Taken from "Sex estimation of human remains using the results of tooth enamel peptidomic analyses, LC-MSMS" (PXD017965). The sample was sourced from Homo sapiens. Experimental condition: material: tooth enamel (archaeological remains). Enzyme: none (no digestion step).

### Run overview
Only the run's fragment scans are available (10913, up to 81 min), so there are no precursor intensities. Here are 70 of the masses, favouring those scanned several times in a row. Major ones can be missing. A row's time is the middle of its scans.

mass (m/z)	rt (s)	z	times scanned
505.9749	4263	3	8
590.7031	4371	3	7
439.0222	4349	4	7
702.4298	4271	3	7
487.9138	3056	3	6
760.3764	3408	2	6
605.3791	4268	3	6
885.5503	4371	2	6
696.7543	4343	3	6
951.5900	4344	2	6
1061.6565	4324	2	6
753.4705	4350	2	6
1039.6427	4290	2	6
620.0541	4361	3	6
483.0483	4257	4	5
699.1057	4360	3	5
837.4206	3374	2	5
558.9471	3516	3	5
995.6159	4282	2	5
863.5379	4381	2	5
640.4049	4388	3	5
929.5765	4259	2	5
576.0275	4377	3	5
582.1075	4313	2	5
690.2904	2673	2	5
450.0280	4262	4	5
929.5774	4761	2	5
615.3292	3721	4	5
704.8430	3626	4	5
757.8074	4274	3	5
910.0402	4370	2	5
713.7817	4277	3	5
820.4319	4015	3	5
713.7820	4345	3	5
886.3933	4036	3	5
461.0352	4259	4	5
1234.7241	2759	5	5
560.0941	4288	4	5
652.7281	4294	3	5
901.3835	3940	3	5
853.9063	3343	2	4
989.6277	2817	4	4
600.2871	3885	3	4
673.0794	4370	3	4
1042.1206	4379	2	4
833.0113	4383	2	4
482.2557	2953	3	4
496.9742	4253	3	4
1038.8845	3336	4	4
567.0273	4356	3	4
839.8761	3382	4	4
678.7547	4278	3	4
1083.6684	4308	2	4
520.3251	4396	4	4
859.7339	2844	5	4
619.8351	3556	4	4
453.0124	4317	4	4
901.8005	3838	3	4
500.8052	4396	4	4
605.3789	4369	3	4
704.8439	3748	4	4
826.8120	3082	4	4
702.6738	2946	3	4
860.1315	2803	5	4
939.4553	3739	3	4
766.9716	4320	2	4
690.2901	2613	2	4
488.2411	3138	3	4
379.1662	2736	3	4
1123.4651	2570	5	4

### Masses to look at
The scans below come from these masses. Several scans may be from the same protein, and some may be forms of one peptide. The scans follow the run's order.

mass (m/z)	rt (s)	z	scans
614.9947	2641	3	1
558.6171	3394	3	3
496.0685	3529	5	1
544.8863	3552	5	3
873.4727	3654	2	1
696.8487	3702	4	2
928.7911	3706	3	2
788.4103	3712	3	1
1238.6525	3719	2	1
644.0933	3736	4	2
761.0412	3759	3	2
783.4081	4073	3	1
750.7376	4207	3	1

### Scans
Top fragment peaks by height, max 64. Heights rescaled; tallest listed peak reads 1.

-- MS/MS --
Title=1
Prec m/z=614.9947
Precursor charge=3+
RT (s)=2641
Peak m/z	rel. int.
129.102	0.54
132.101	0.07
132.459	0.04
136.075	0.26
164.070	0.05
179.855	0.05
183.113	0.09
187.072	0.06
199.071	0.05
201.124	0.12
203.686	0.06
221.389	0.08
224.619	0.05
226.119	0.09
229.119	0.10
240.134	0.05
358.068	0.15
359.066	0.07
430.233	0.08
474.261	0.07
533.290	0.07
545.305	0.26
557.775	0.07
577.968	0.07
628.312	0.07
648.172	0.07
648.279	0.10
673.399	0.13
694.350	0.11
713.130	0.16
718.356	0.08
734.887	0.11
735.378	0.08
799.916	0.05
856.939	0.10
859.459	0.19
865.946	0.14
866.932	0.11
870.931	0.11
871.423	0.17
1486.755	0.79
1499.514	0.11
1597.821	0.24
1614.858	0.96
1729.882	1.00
Interpreted peaks: 187.07 [internal GE], 201.12 [a2], 229.12 [b2], 430.23 [y8^2], 474.26 [y4], 545.31 [y5], 673.40 [y6], 734.89 [y13-18^2], 735.38 [y13-17^2], 856.94 [y15-17^2], 859.46 [y8], 1486.76 [y13], 1597.82 [y14-17], 1614.86 [y14], 1729.88 [y15]
Call: IDKNLREDGEKAAREV
How sure: 90%
Other contenders: n/a

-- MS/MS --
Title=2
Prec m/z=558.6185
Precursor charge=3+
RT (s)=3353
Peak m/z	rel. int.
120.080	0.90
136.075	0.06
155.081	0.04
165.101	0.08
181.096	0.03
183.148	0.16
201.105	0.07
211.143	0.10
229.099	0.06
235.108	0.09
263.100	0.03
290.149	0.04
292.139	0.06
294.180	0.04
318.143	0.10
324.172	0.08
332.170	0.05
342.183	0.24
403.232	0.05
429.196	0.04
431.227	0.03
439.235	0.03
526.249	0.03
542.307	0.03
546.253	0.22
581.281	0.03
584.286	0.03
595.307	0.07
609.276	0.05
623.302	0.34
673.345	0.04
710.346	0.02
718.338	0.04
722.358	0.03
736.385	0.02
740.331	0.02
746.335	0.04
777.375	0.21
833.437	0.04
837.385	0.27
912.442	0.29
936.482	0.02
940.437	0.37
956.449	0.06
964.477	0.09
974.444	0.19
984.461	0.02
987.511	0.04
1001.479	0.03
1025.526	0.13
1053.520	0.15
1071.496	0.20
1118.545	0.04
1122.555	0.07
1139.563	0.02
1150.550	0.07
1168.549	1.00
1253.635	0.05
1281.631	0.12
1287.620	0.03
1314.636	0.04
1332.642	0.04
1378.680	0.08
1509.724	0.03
Interpreted peaks: 120.08 [F immonium], 136.08 [Y immonium], 201.11 [a2], 229.10 [b2], 263.10 [y2-17], 292.14 [internal HPG], 318.14 [internal PGY], 324.17 [b3-18], 332.17 [internal PPH], 342.18 [b3], 429.20 [internal HPGH], 431.23 [internal PGYI], 439.24 [b4], 526.25 [internal PHPGH], 542.31 [internal PLPPH], 609.28 [internal PGHPGY], 623.30 [internal PPHPGH], 673.35 [b6], 710.35 [y6], 936.48 [a9], 964.48 [b9], 984.46 [y9-17], 1001.48 [y9], 1118.55 [b11], 1332.64 [y12]
Call: MPLPPHPGHPGYINF
How sure: 90%
Other contenders: n/a

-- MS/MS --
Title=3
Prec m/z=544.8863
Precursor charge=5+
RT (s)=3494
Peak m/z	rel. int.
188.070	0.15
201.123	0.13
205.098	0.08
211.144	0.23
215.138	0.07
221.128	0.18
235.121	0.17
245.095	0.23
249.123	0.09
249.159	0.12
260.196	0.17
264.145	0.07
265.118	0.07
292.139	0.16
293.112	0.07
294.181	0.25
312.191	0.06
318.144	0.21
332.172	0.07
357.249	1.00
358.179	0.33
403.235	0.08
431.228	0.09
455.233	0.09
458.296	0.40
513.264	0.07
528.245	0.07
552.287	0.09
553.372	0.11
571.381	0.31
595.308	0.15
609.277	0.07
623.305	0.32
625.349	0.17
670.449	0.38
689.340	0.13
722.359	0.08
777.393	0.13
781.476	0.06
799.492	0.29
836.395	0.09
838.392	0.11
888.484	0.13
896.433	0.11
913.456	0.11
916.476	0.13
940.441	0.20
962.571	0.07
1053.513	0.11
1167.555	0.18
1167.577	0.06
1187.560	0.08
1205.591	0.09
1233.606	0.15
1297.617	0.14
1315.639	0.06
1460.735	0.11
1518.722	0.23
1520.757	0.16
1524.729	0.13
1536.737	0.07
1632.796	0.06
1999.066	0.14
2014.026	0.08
Interpreted peaks: 211.14 [internal PL], 215.14 [internal LT], 235.12 [internal PH], 245.10 [b2], 260.20 [y2], 265.12 [internal YE-28], 292.14 [internal HPG], 293.11 [internal YE], 294.18 [b3-64], 312.19 [internal LTP], 318.14 [internal PGY], 332.17 [internal PPH], 357.25 [y3], 358.18 [b3], 431.23 [internal PGYI], 455.23 [b4], 458.30 [y4], 552.29 [b5], 553.37 [y5-18], 571.38 [y5], 609.28 [internal PGHPGY], 623.31 [internal PPHPGH], 625.35 [b6-64], 670.45 [y6], 689.34 [b6], 781.48 [y7-18], 799.49 [y7], 916.48 [b9-64], 1297.62 [b12], 1460.74 [b14-64], 1524.73 [b14], 2014.03 [y18-18]
Call: M(ox)PLPPHPGHPGYINFSYEVLTPLK
How sure: 99%
Other contenders: n/a

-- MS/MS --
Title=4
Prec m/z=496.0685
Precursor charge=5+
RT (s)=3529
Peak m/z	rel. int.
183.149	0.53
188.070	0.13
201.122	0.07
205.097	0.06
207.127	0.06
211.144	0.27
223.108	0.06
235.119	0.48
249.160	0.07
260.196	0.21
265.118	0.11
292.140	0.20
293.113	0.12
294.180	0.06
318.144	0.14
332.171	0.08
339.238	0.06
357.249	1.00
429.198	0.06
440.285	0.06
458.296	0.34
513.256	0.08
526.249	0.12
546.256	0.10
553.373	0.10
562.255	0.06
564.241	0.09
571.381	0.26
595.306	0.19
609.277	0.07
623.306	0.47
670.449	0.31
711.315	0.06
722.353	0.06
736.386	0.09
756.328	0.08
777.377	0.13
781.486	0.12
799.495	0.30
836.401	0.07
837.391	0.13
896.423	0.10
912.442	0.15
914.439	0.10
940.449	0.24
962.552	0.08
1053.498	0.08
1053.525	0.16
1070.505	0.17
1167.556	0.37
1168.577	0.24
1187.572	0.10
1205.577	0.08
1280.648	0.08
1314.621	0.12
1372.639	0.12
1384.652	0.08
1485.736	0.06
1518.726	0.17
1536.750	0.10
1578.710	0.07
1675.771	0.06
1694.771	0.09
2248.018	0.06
Against scan 3, the neutral mass is about 244.09 Da lighter. The peaks in common include that scan's y2, y3, y4, y5, y6 and y7. Moved by the same mass: scan 3's b4 to 211.14 (b2 here), b12 to 1053.53 (b10 here), b14 to 1280.65 (b12 here).
Interpreted peaks: 183.15 [a2], 211.14 [b2], 260.20 [y2], 292.14 [internal HPG], 318.14 [internal PGY], 332.17 [internal PPH], 339.24 [y3-18], 357.25 [y3], 429.20 [internal HPGH], 440.29 [y4-18], 458.30 [y4], 526.25 [internal PHPGH], 553.37 [y5-18], 571.38 [y5], 609.28 [internal PGHPGY], 623.31 [internal PPHPGH], 670.45 [y6], 736.39 [b7], 781.49 [y7-18], 799.50 [y7], 962.55 [y8], 1053.53 [b10], 1280.65 [b12]
Call: LPPHPGHPGYINFSYEVLTPLK
How sure: 99%
Other contenders: n/a

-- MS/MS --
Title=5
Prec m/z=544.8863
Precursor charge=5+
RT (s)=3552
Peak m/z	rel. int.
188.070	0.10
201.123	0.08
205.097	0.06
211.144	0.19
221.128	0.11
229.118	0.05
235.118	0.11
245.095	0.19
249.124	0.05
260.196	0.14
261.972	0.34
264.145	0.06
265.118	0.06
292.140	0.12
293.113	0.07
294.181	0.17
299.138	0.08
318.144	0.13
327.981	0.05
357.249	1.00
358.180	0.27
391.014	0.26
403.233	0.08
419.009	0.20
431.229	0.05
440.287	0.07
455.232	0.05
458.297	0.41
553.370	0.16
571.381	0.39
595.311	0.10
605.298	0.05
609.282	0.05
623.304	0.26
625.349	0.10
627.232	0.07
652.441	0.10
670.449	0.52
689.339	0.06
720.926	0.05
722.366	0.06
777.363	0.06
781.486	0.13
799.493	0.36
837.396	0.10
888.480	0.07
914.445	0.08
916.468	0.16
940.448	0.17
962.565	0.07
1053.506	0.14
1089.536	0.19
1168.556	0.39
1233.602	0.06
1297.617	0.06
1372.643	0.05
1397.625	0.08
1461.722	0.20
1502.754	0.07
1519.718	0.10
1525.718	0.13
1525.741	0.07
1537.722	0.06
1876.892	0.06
The same precursor as scan 3. Shared peaks include scan 3's b6, b12, y2, y3, y4, y5, y6 and y7.
Interpreted peaks: 201.12 [internal EV-28], 211.14 [internal PL], 229.12 [internal EV], 235.12 [internal PH], 245.10 [b2], 260.20 [y2], 265.12 [internal YE-28], 292.14 [internal HPG], 293.11 [internal YE], 294.18 [b3-64], 318.14 [internal PGY], 357.25 [y3], 358.18 [b3], 431.23 [internal PGYI], 440.29 [y4-18], 455.23 [b4], 458.30 [y4], 553.37 [y5-18], 571.38 [y5], 623.30 [internal PPHPGH], 625.35 [b6-64], 652.44 [y6-18], 670.45 [y6], 689.34 [b6], 781.49 [y7-18], 799.49 [y7], 1297.62 [b12]
Call: M(ox)PLPPHPGHPGYINFSYEVLTPLK
How sure: 99%
Other contenders: n/a

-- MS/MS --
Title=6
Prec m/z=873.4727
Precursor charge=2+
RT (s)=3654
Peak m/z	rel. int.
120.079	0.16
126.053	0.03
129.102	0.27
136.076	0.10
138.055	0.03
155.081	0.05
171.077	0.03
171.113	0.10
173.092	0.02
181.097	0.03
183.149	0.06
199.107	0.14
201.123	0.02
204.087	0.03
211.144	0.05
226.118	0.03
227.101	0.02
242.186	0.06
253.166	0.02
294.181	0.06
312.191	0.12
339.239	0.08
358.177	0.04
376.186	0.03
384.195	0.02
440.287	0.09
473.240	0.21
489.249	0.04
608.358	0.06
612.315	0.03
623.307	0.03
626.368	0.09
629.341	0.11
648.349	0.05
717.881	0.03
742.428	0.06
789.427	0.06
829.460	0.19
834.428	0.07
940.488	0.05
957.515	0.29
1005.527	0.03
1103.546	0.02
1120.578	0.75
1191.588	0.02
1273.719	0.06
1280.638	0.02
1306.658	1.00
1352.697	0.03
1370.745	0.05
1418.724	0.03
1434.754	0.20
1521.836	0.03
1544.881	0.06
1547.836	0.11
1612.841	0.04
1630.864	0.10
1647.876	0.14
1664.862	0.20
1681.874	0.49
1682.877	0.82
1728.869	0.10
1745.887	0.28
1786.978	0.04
Interpreted peaks: 136.08 [Y immonium], 171.11 [a2], 181.10 [b2-18], 183.15 [internal PL-28], 199.11 [b2], 201.12 [internal SI], 211.14 [internal PL], 242.19 [internal LK], 294.18 [b3-18], 312.19 [b3], 339.24 [internal PLK], 358.18 [y3-18], 376.19 [y3], 440.29 [b4], 473.24 [y4], 608.36 [b5-18], 612.32 [y5-17], 626.37 [b5], 629.34 [y5], 717.88 [y11^2], 742.43 [y6], 789.43 [b6], 829.46 [y7], 940.49 [y8-17], 957.52 [y8], 1103.55 [y9-17], 1120.58 [y9], 1306.66 [y10], 1434.75 [y11], 1547.84 [y12], 1630.86 [b13]
Call: TPLKWYQSIRPPYP
How sure: 99%
Other contenders: n/a

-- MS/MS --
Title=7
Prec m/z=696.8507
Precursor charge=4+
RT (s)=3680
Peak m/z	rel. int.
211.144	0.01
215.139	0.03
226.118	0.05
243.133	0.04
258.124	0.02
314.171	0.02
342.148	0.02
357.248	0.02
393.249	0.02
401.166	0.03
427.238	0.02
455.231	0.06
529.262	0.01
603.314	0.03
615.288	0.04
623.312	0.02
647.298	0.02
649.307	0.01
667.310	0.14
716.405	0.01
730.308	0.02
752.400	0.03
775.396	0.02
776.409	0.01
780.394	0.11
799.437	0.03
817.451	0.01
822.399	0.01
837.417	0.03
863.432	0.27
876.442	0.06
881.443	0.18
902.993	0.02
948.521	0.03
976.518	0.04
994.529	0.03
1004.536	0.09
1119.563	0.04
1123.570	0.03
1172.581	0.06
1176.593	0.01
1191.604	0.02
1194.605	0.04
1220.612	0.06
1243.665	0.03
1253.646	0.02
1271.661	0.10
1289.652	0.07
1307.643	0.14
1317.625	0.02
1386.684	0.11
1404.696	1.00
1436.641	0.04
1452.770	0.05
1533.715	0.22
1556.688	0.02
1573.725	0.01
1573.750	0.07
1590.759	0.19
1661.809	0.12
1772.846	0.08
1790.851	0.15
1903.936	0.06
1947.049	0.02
Interpreted peaks: 211.14 [internal LP], 215.14 [internal LT], 243.13 [internal LE], 258.12 [internal AW], 314.17 [internal LEA], 342.15 [b3], 401.17 [internal PSTD], 427.24 [a4], 455.23 [b4], 529.26 [internal PSTDK], 603.31 [b6-64], 647.30 [y5], 649.31 [b6-18], 667.31 [b6], 752.40 [a7], 775.40 [y6], 780.39 [b7], 822.40 [y14-18^2], 863.43 [b8-18], 876.44 [y7], 881.44 [b8], 976.52 [b9-18], 994.53 [b9], 1004.54 [y8], 1119.56 [y9], 1123.57 [b10], 1176.59 [b11-18], 1194.61 [b11], 1220.61 [y10], 1307.64 [y11], 1386.68 [y12-18], 1404.70 [y12], 1573.75 [y13-17], 1661.81 [y14], 1772.85 [y15-18], 1790.85 [y15], 1903.94 [y16]
Call: PPM(ox)LPDLTLEAWPSTDKTKREEVD
How sure: 99%
Other contenders: n/a

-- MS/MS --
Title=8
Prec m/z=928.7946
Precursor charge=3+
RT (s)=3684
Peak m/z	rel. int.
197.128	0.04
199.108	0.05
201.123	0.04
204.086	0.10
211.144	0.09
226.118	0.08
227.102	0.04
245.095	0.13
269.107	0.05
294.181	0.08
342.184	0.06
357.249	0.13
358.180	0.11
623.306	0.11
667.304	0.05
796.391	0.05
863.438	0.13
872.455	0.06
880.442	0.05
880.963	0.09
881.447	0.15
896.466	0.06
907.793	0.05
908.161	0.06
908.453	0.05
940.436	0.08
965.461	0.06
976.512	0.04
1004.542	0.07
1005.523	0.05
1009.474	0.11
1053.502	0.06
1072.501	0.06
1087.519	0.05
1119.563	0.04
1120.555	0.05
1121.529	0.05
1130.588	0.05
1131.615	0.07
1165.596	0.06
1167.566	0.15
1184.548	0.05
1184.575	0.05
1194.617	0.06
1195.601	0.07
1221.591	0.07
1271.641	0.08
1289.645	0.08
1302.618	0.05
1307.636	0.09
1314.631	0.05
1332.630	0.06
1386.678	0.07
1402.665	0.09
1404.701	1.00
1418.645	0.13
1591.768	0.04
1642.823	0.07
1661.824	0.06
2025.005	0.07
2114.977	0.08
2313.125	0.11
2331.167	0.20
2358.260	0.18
The same neutral mass as scan 7, at another charge and at about the same time. The peaks in common include scan 7's b6, b8, b11, y8, y9, y11, y12 and y14.
Interpreted peaks: 358.18 [internal PM(ox)L], 667.30 [b6], 863.44 [b8-18], 881.45 [b8], 976.51 [b9-18], 1004.54 [y8], 1119.56 [y9], 1165.60 [y20^2], 1194.62 [b11], 1289.65 [y11-18], 1307.64 [y11], 1386.68 [y12-18], 1404.70 [y12], 1661.82 [y14], 2313.13 [y20-17]
Call: PPM(ox)LPDLTLEAWPSTDKTKREEVD
How sure: 90%
Other contenders: n/a

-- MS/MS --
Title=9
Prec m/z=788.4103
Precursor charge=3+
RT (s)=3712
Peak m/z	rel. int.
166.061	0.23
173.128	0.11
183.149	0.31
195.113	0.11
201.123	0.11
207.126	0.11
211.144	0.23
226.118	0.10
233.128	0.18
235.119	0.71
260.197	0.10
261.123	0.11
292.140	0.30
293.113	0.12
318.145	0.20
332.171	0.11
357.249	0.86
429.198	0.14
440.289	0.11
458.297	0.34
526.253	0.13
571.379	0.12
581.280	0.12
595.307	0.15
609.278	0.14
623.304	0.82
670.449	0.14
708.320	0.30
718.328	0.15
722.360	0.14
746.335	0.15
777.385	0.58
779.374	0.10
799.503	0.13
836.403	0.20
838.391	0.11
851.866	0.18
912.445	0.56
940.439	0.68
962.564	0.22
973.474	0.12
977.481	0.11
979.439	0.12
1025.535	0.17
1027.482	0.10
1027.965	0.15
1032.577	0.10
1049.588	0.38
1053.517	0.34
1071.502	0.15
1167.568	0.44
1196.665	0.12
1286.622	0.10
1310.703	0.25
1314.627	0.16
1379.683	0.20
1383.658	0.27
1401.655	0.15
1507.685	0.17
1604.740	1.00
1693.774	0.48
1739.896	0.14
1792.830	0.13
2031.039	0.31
Compared with scan 4, the neutral mass is about 113.10 Da lighter. Recurring here: that scan's y2, y3, y4, y5, y6, y7 and y8. Shifted by that mass: that scan's b7 to 623.30 (b6 here), b10 to 940.44 (b9 here), b12 to 1167.57 (b11 here).
Interpreted peaks: 183.15 [internal PL-28], 195.11 [b2], 207.13 [internal PH-28], 211.14 [internal PL], 235.12 [internal PH], 260.20 [y2], 292.14 [internal HPG], 293.11 [internal YE], 318.15 [internal PGY], 332.17 [b3], 357.25 [y3], 429.20 [internal HPGH], 440.29 [y4-18], 458.30 [y4], 526.25 [internal PHPGH], 571.38 [y5], 595.31 [a6], 609.28 [internal PGHPGY], 623.30 [b6], 670.45 [y6], 777.39 [b8], 799.50 [y7], 838.39 [b15-18^2], 912.45 [a9], 940.44 [b9], 962.56 [y8], 1025.54 [a10], 1049.59 [y9], 1053.52 [b10], 1167.57 [b11], 1196.67 [y10], 1310.70 [y11], 1314.63 [b12], 1383.66 [b13-18], 1401.66 [b13], 1693.77 [b15], 1792.83 [b16]
Call: PPHPGHPGYINFSYEVLTPLK
How sure: 99%
Other contenders: n/a

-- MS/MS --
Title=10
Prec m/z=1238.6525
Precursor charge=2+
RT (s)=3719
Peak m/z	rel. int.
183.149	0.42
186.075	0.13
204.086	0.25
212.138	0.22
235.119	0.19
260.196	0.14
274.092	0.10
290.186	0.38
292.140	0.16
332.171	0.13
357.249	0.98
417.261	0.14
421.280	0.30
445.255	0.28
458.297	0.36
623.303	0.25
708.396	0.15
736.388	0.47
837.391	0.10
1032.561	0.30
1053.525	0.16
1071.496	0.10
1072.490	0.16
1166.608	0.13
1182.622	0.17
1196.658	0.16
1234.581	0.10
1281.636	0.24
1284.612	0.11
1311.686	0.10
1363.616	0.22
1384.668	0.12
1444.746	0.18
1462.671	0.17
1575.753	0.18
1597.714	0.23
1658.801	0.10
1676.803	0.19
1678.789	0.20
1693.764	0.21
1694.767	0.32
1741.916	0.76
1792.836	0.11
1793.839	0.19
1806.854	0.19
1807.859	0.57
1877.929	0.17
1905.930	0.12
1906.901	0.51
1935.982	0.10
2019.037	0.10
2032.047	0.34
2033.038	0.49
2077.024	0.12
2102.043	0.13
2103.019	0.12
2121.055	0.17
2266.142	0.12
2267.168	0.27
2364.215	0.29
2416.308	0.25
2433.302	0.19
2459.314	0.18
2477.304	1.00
The same neutral mass as scan 4, at another charge, but 3 min later. Recurring here: scan 4's b7, b10, y2, y3 and y4.
Interpreted peaks: 183.15 [a2], 260.20 [y2], 290.19 [b3-18], 292.14 [internal HPG], 332.17 [internal PPH], 357.25 [y3], 417.26 [a4], 445.26 [b4], 458.30 [y4], 623.30 [internal PPHPGH], 708.40 [a7], 736.39 [b7], 1032.56 [y9-17], 1053.53 [b10], 1166.61 [b11], 1196.66 [y10], 1806.85 [b16], 1877.93 [a17], 1905.93 [b17], 2032.05 [y18], 2033.04 [y18 13C], 2102.04 [b19-18], 2103.02 [b19-17]
Call: LPPHPGHPGYINFSYEVLTPLK
How sure: 99%
Other contenders: n/a

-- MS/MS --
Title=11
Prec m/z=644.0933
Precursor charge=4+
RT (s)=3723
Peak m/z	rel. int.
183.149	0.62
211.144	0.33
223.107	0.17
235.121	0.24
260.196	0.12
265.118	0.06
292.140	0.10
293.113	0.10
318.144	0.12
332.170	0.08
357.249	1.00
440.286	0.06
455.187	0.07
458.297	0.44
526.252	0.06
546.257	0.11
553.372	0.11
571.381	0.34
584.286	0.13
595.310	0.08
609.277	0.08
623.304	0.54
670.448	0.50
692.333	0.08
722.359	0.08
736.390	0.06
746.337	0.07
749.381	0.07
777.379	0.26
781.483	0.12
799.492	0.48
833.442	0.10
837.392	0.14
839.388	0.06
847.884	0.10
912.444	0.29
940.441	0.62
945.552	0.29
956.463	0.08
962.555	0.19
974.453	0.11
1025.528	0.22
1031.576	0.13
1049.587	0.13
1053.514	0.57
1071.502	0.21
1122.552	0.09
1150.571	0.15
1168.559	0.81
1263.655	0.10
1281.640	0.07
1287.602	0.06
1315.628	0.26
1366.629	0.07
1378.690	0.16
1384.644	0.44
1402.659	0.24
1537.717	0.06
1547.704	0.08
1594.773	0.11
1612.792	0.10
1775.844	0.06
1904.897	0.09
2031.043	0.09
Compared with scan 4, this peptide measures about 97.04 Da heavier. Recurring here: scan 4's y2, y3, y4, y5, y6, y7 and y8. Shifted by that mass: scan 4's b7 to 833.44 (b8 here), b10 to 1150.57 (b11 here).
Interpreted peaks: 183.15 [a2], 211.14 [b2], 260.20 [y2], 292.14 [internal HPG], 318.14 [internal PGY], 332.17 [internal PPH], 357.25 [y3], 440.29 [y4-18], 458.30 [y4], 526.25 [internal PHPGH], 553.37 [y5-18], 571.38 [y5], 609.28 [internal PGHPGY], 623.30 [internal PPHPGH], 670.45 [y6], 781.48 [y7-18], 799.49 [y7], 833.44 [b8], 962.56 [y8], 1031.58 [y9-18], 1049.59 [y9], 1150.57 [b11], 1263.66 [b12], 1594.77 [b15-17]
Call: PLPPHPGHPGYINFSYEVLTPLK
How sure: 99%
Other contenders: n/a

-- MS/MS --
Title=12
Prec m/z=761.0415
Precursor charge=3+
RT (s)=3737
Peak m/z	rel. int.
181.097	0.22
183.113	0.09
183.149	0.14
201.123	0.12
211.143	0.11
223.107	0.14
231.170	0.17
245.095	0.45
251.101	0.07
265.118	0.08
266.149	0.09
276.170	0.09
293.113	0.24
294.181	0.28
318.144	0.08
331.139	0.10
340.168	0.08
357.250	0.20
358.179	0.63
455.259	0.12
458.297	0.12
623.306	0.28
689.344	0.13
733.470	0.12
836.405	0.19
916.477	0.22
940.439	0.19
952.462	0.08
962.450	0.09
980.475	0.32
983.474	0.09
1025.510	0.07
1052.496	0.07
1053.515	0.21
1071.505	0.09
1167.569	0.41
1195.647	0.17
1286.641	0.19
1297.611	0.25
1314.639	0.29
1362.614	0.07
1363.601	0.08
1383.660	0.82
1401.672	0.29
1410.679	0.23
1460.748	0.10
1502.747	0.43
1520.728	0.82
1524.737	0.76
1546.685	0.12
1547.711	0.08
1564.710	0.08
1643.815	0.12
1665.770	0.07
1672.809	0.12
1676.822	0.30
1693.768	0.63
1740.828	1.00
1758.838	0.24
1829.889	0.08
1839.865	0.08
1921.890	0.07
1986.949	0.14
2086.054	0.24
Compared with scan 3, the neutral mass is about 439.29 Da lighter. Recurring here: that scan's b2, b3, b6, b12 and b14.
Interpreted peaks: 181.10 [b2-64], 231.17 [y2], 245.10 [b2], 294.18 [b3-64], 318.14 [internal PGY], 340.17 [b3-18], 358.18 [b3], 623.31 [internal PPHPGH], 689.34 [b6], 836.41 [b15^2], 916.48 [b9-64], 980.48 [b9], 1297.61 [b12], 1460.75 [b14-64], 1524.74 [b14], 1740.83 [b16-18], 1758.84 [b16], 1921.89 [b17], 1986.95 [b18-64]
Call: M(ox)PLPPHPGHPGYINFSYEVL
How sure: 98%
Other contenders: n/a

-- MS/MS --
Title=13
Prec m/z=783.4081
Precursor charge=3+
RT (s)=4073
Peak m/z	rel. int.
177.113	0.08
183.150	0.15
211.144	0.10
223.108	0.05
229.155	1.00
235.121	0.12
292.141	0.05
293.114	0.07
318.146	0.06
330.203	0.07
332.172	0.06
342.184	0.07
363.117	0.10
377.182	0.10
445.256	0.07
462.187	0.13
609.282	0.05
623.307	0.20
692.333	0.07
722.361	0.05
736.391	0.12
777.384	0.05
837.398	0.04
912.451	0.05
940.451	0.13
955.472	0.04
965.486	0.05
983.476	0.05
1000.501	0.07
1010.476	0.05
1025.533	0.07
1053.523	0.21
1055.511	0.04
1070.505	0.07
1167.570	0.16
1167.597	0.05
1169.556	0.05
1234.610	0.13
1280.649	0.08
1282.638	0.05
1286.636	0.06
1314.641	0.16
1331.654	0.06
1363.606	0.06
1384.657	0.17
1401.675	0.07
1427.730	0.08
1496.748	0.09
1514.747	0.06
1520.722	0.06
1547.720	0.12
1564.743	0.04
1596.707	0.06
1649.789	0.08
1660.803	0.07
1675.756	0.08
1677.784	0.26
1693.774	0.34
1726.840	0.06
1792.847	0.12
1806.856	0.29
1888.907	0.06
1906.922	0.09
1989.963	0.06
Against scan 10, this peptide measures about 128.09 Da lighter. Recurring here: that scan's b4, b7, b10 and b16. Moved by the same mass: scan 10's y3 to 229.16 (y2 here), y4 to 330.20 (y3 here).
Interpreted peaks: 183.15 [a2], 211.14 [b2], 229.16 [y2], 292.14 [internal HPG], 318.15 [internal PGY], 330.20 [y3], 332.17 [internal PPH], 445.26 [b4], 609.28 [internal PGHPGY], 623.31 [internal PPHPGH], 736.39 [b7], 1025.53 [a10], 1053.52 [b10], 1280.65 [b12], 1427.73 [b13], 1496.75 [b14-18], 1514.75 [b14], 1660.80 [b15-17], 1806.86 [b16], 1888.91 [b17-17]
Call: LPPHPGHPGYINFSYEVLTPL
How sure: 98%
Other contenders: n/a

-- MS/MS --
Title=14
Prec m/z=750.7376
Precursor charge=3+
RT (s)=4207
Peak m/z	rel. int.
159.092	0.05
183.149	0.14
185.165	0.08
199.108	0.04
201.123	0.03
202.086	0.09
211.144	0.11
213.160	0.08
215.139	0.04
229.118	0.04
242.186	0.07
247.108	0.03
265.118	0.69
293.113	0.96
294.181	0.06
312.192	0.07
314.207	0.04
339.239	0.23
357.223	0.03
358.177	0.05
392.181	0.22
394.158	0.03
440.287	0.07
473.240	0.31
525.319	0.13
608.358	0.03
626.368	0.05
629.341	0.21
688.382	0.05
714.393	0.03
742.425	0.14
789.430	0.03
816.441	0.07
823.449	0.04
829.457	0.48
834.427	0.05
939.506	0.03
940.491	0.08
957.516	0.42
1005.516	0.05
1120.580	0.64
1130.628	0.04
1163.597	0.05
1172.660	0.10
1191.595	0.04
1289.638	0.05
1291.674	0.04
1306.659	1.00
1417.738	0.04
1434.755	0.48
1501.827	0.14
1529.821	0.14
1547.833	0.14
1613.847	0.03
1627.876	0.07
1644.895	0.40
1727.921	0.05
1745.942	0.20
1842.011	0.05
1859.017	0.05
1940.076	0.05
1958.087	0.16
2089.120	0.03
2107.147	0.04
Against scan 6, the neutral mass is about 504.26 Da heavier. The peaks in common include scan 6's y5, y6, y7, y8, y9, y10, y11 and y12. Moved by the same mass: that scan's b5 to 1130.63 (b9 here).
Interpreted peaks: 159.09 [W immonium], 183.15 [internal PL-28], 185.17 [internal VL-28], 199.11 [internal TP], 201.12 [internal SI], 211.14 [internal PL], 213.16 [internal VL], 215.14 [internal LT], 229.12 [internal EV], 242.19 [internal LK], 265.12 [a2], 293.11 [b2], 294.18 [internal LTP-18], 312.19 [internal LTP], 314.21 [internal VLT], 339.24 [internal PLK], 357.22 [internal SIR], 358.18 [y3-18], 392.18 [b3], 440.29 [internal TPLK], 473.24 [y4], 525.32 [internal PLKW], 629.34 [y5], 688.38 [internal PLKWY], 742.43 [y6], 816.44 [internal PLKWYQ], 829.46 [y7], 939.51 [y8-18], 940.49 [y8-17], 957.52 [y8], 1120.58 [y9], 1130.63 [b9], 1289.64 [y10-17], 1306.66 [y10], 1417.74 [y11-17], 1434.76 [y11], 1529.82 [y12-18], 1547.83 [y12], 1627.88 [y13-17], 1644.90 [y13], 1727.92 [y14-18], 1745.94 [y14], 1842.01 [y15-17], 1859.02 [y15], 1940.08 [y16-18], 1958.09 [y16]
Call: YEVLTPLKWYQSIRPPYP
How sure: 99%
Other contenders: n/a

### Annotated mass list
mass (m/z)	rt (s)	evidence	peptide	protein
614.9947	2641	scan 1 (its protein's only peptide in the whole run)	IDKNLREDGEKAAREV	GNAI2 (rests on one peptide)
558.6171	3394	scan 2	MPLPPHPGHPGYINF	AMELX (or a close relative)
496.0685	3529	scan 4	LPPHPGHPGYINFSYEVLTPLK	AMELX
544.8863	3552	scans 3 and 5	M(ox)PLPPHPGHPGYINFSYEVLTPLK	AMELX
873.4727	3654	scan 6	TPLKWYQSIRPPYP	AMELX
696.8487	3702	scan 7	PPM(ox)LPDLTLEAWPSTDKTKREEVD	AMELX
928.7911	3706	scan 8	PPM(ox)LPDLTLEAWPSTDKTKREEVD	AMELX
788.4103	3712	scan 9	PPHPGHPGYINFSYEVLTPLK	AMELX
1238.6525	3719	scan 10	LPPHPGHPGYINFSYEVLTPLK	AMELX
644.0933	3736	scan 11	PLPPHPGHPGYINFSYEVLTPLK	AMELX
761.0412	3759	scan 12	M(ox)PLPPHPGHPGYINFSYEVL	AMELX
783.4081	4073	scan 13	LPPHPGHPGYINFSYEVLTPL	AMELX
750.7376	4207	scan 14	YEVLTPLKWYQSIRPPYP	AMELX

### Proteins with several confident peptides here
- Scans 2, 3, 4, 5, 6, 7, 8, 9, 10, 11, 12, 13 and 14: 10 peptides of Amelogenin, X isoform (AMELX, Q99217). These scans cover residues 17-50 and 168-191 of its 191 residues. 1 of the peptides could also come from a close relative.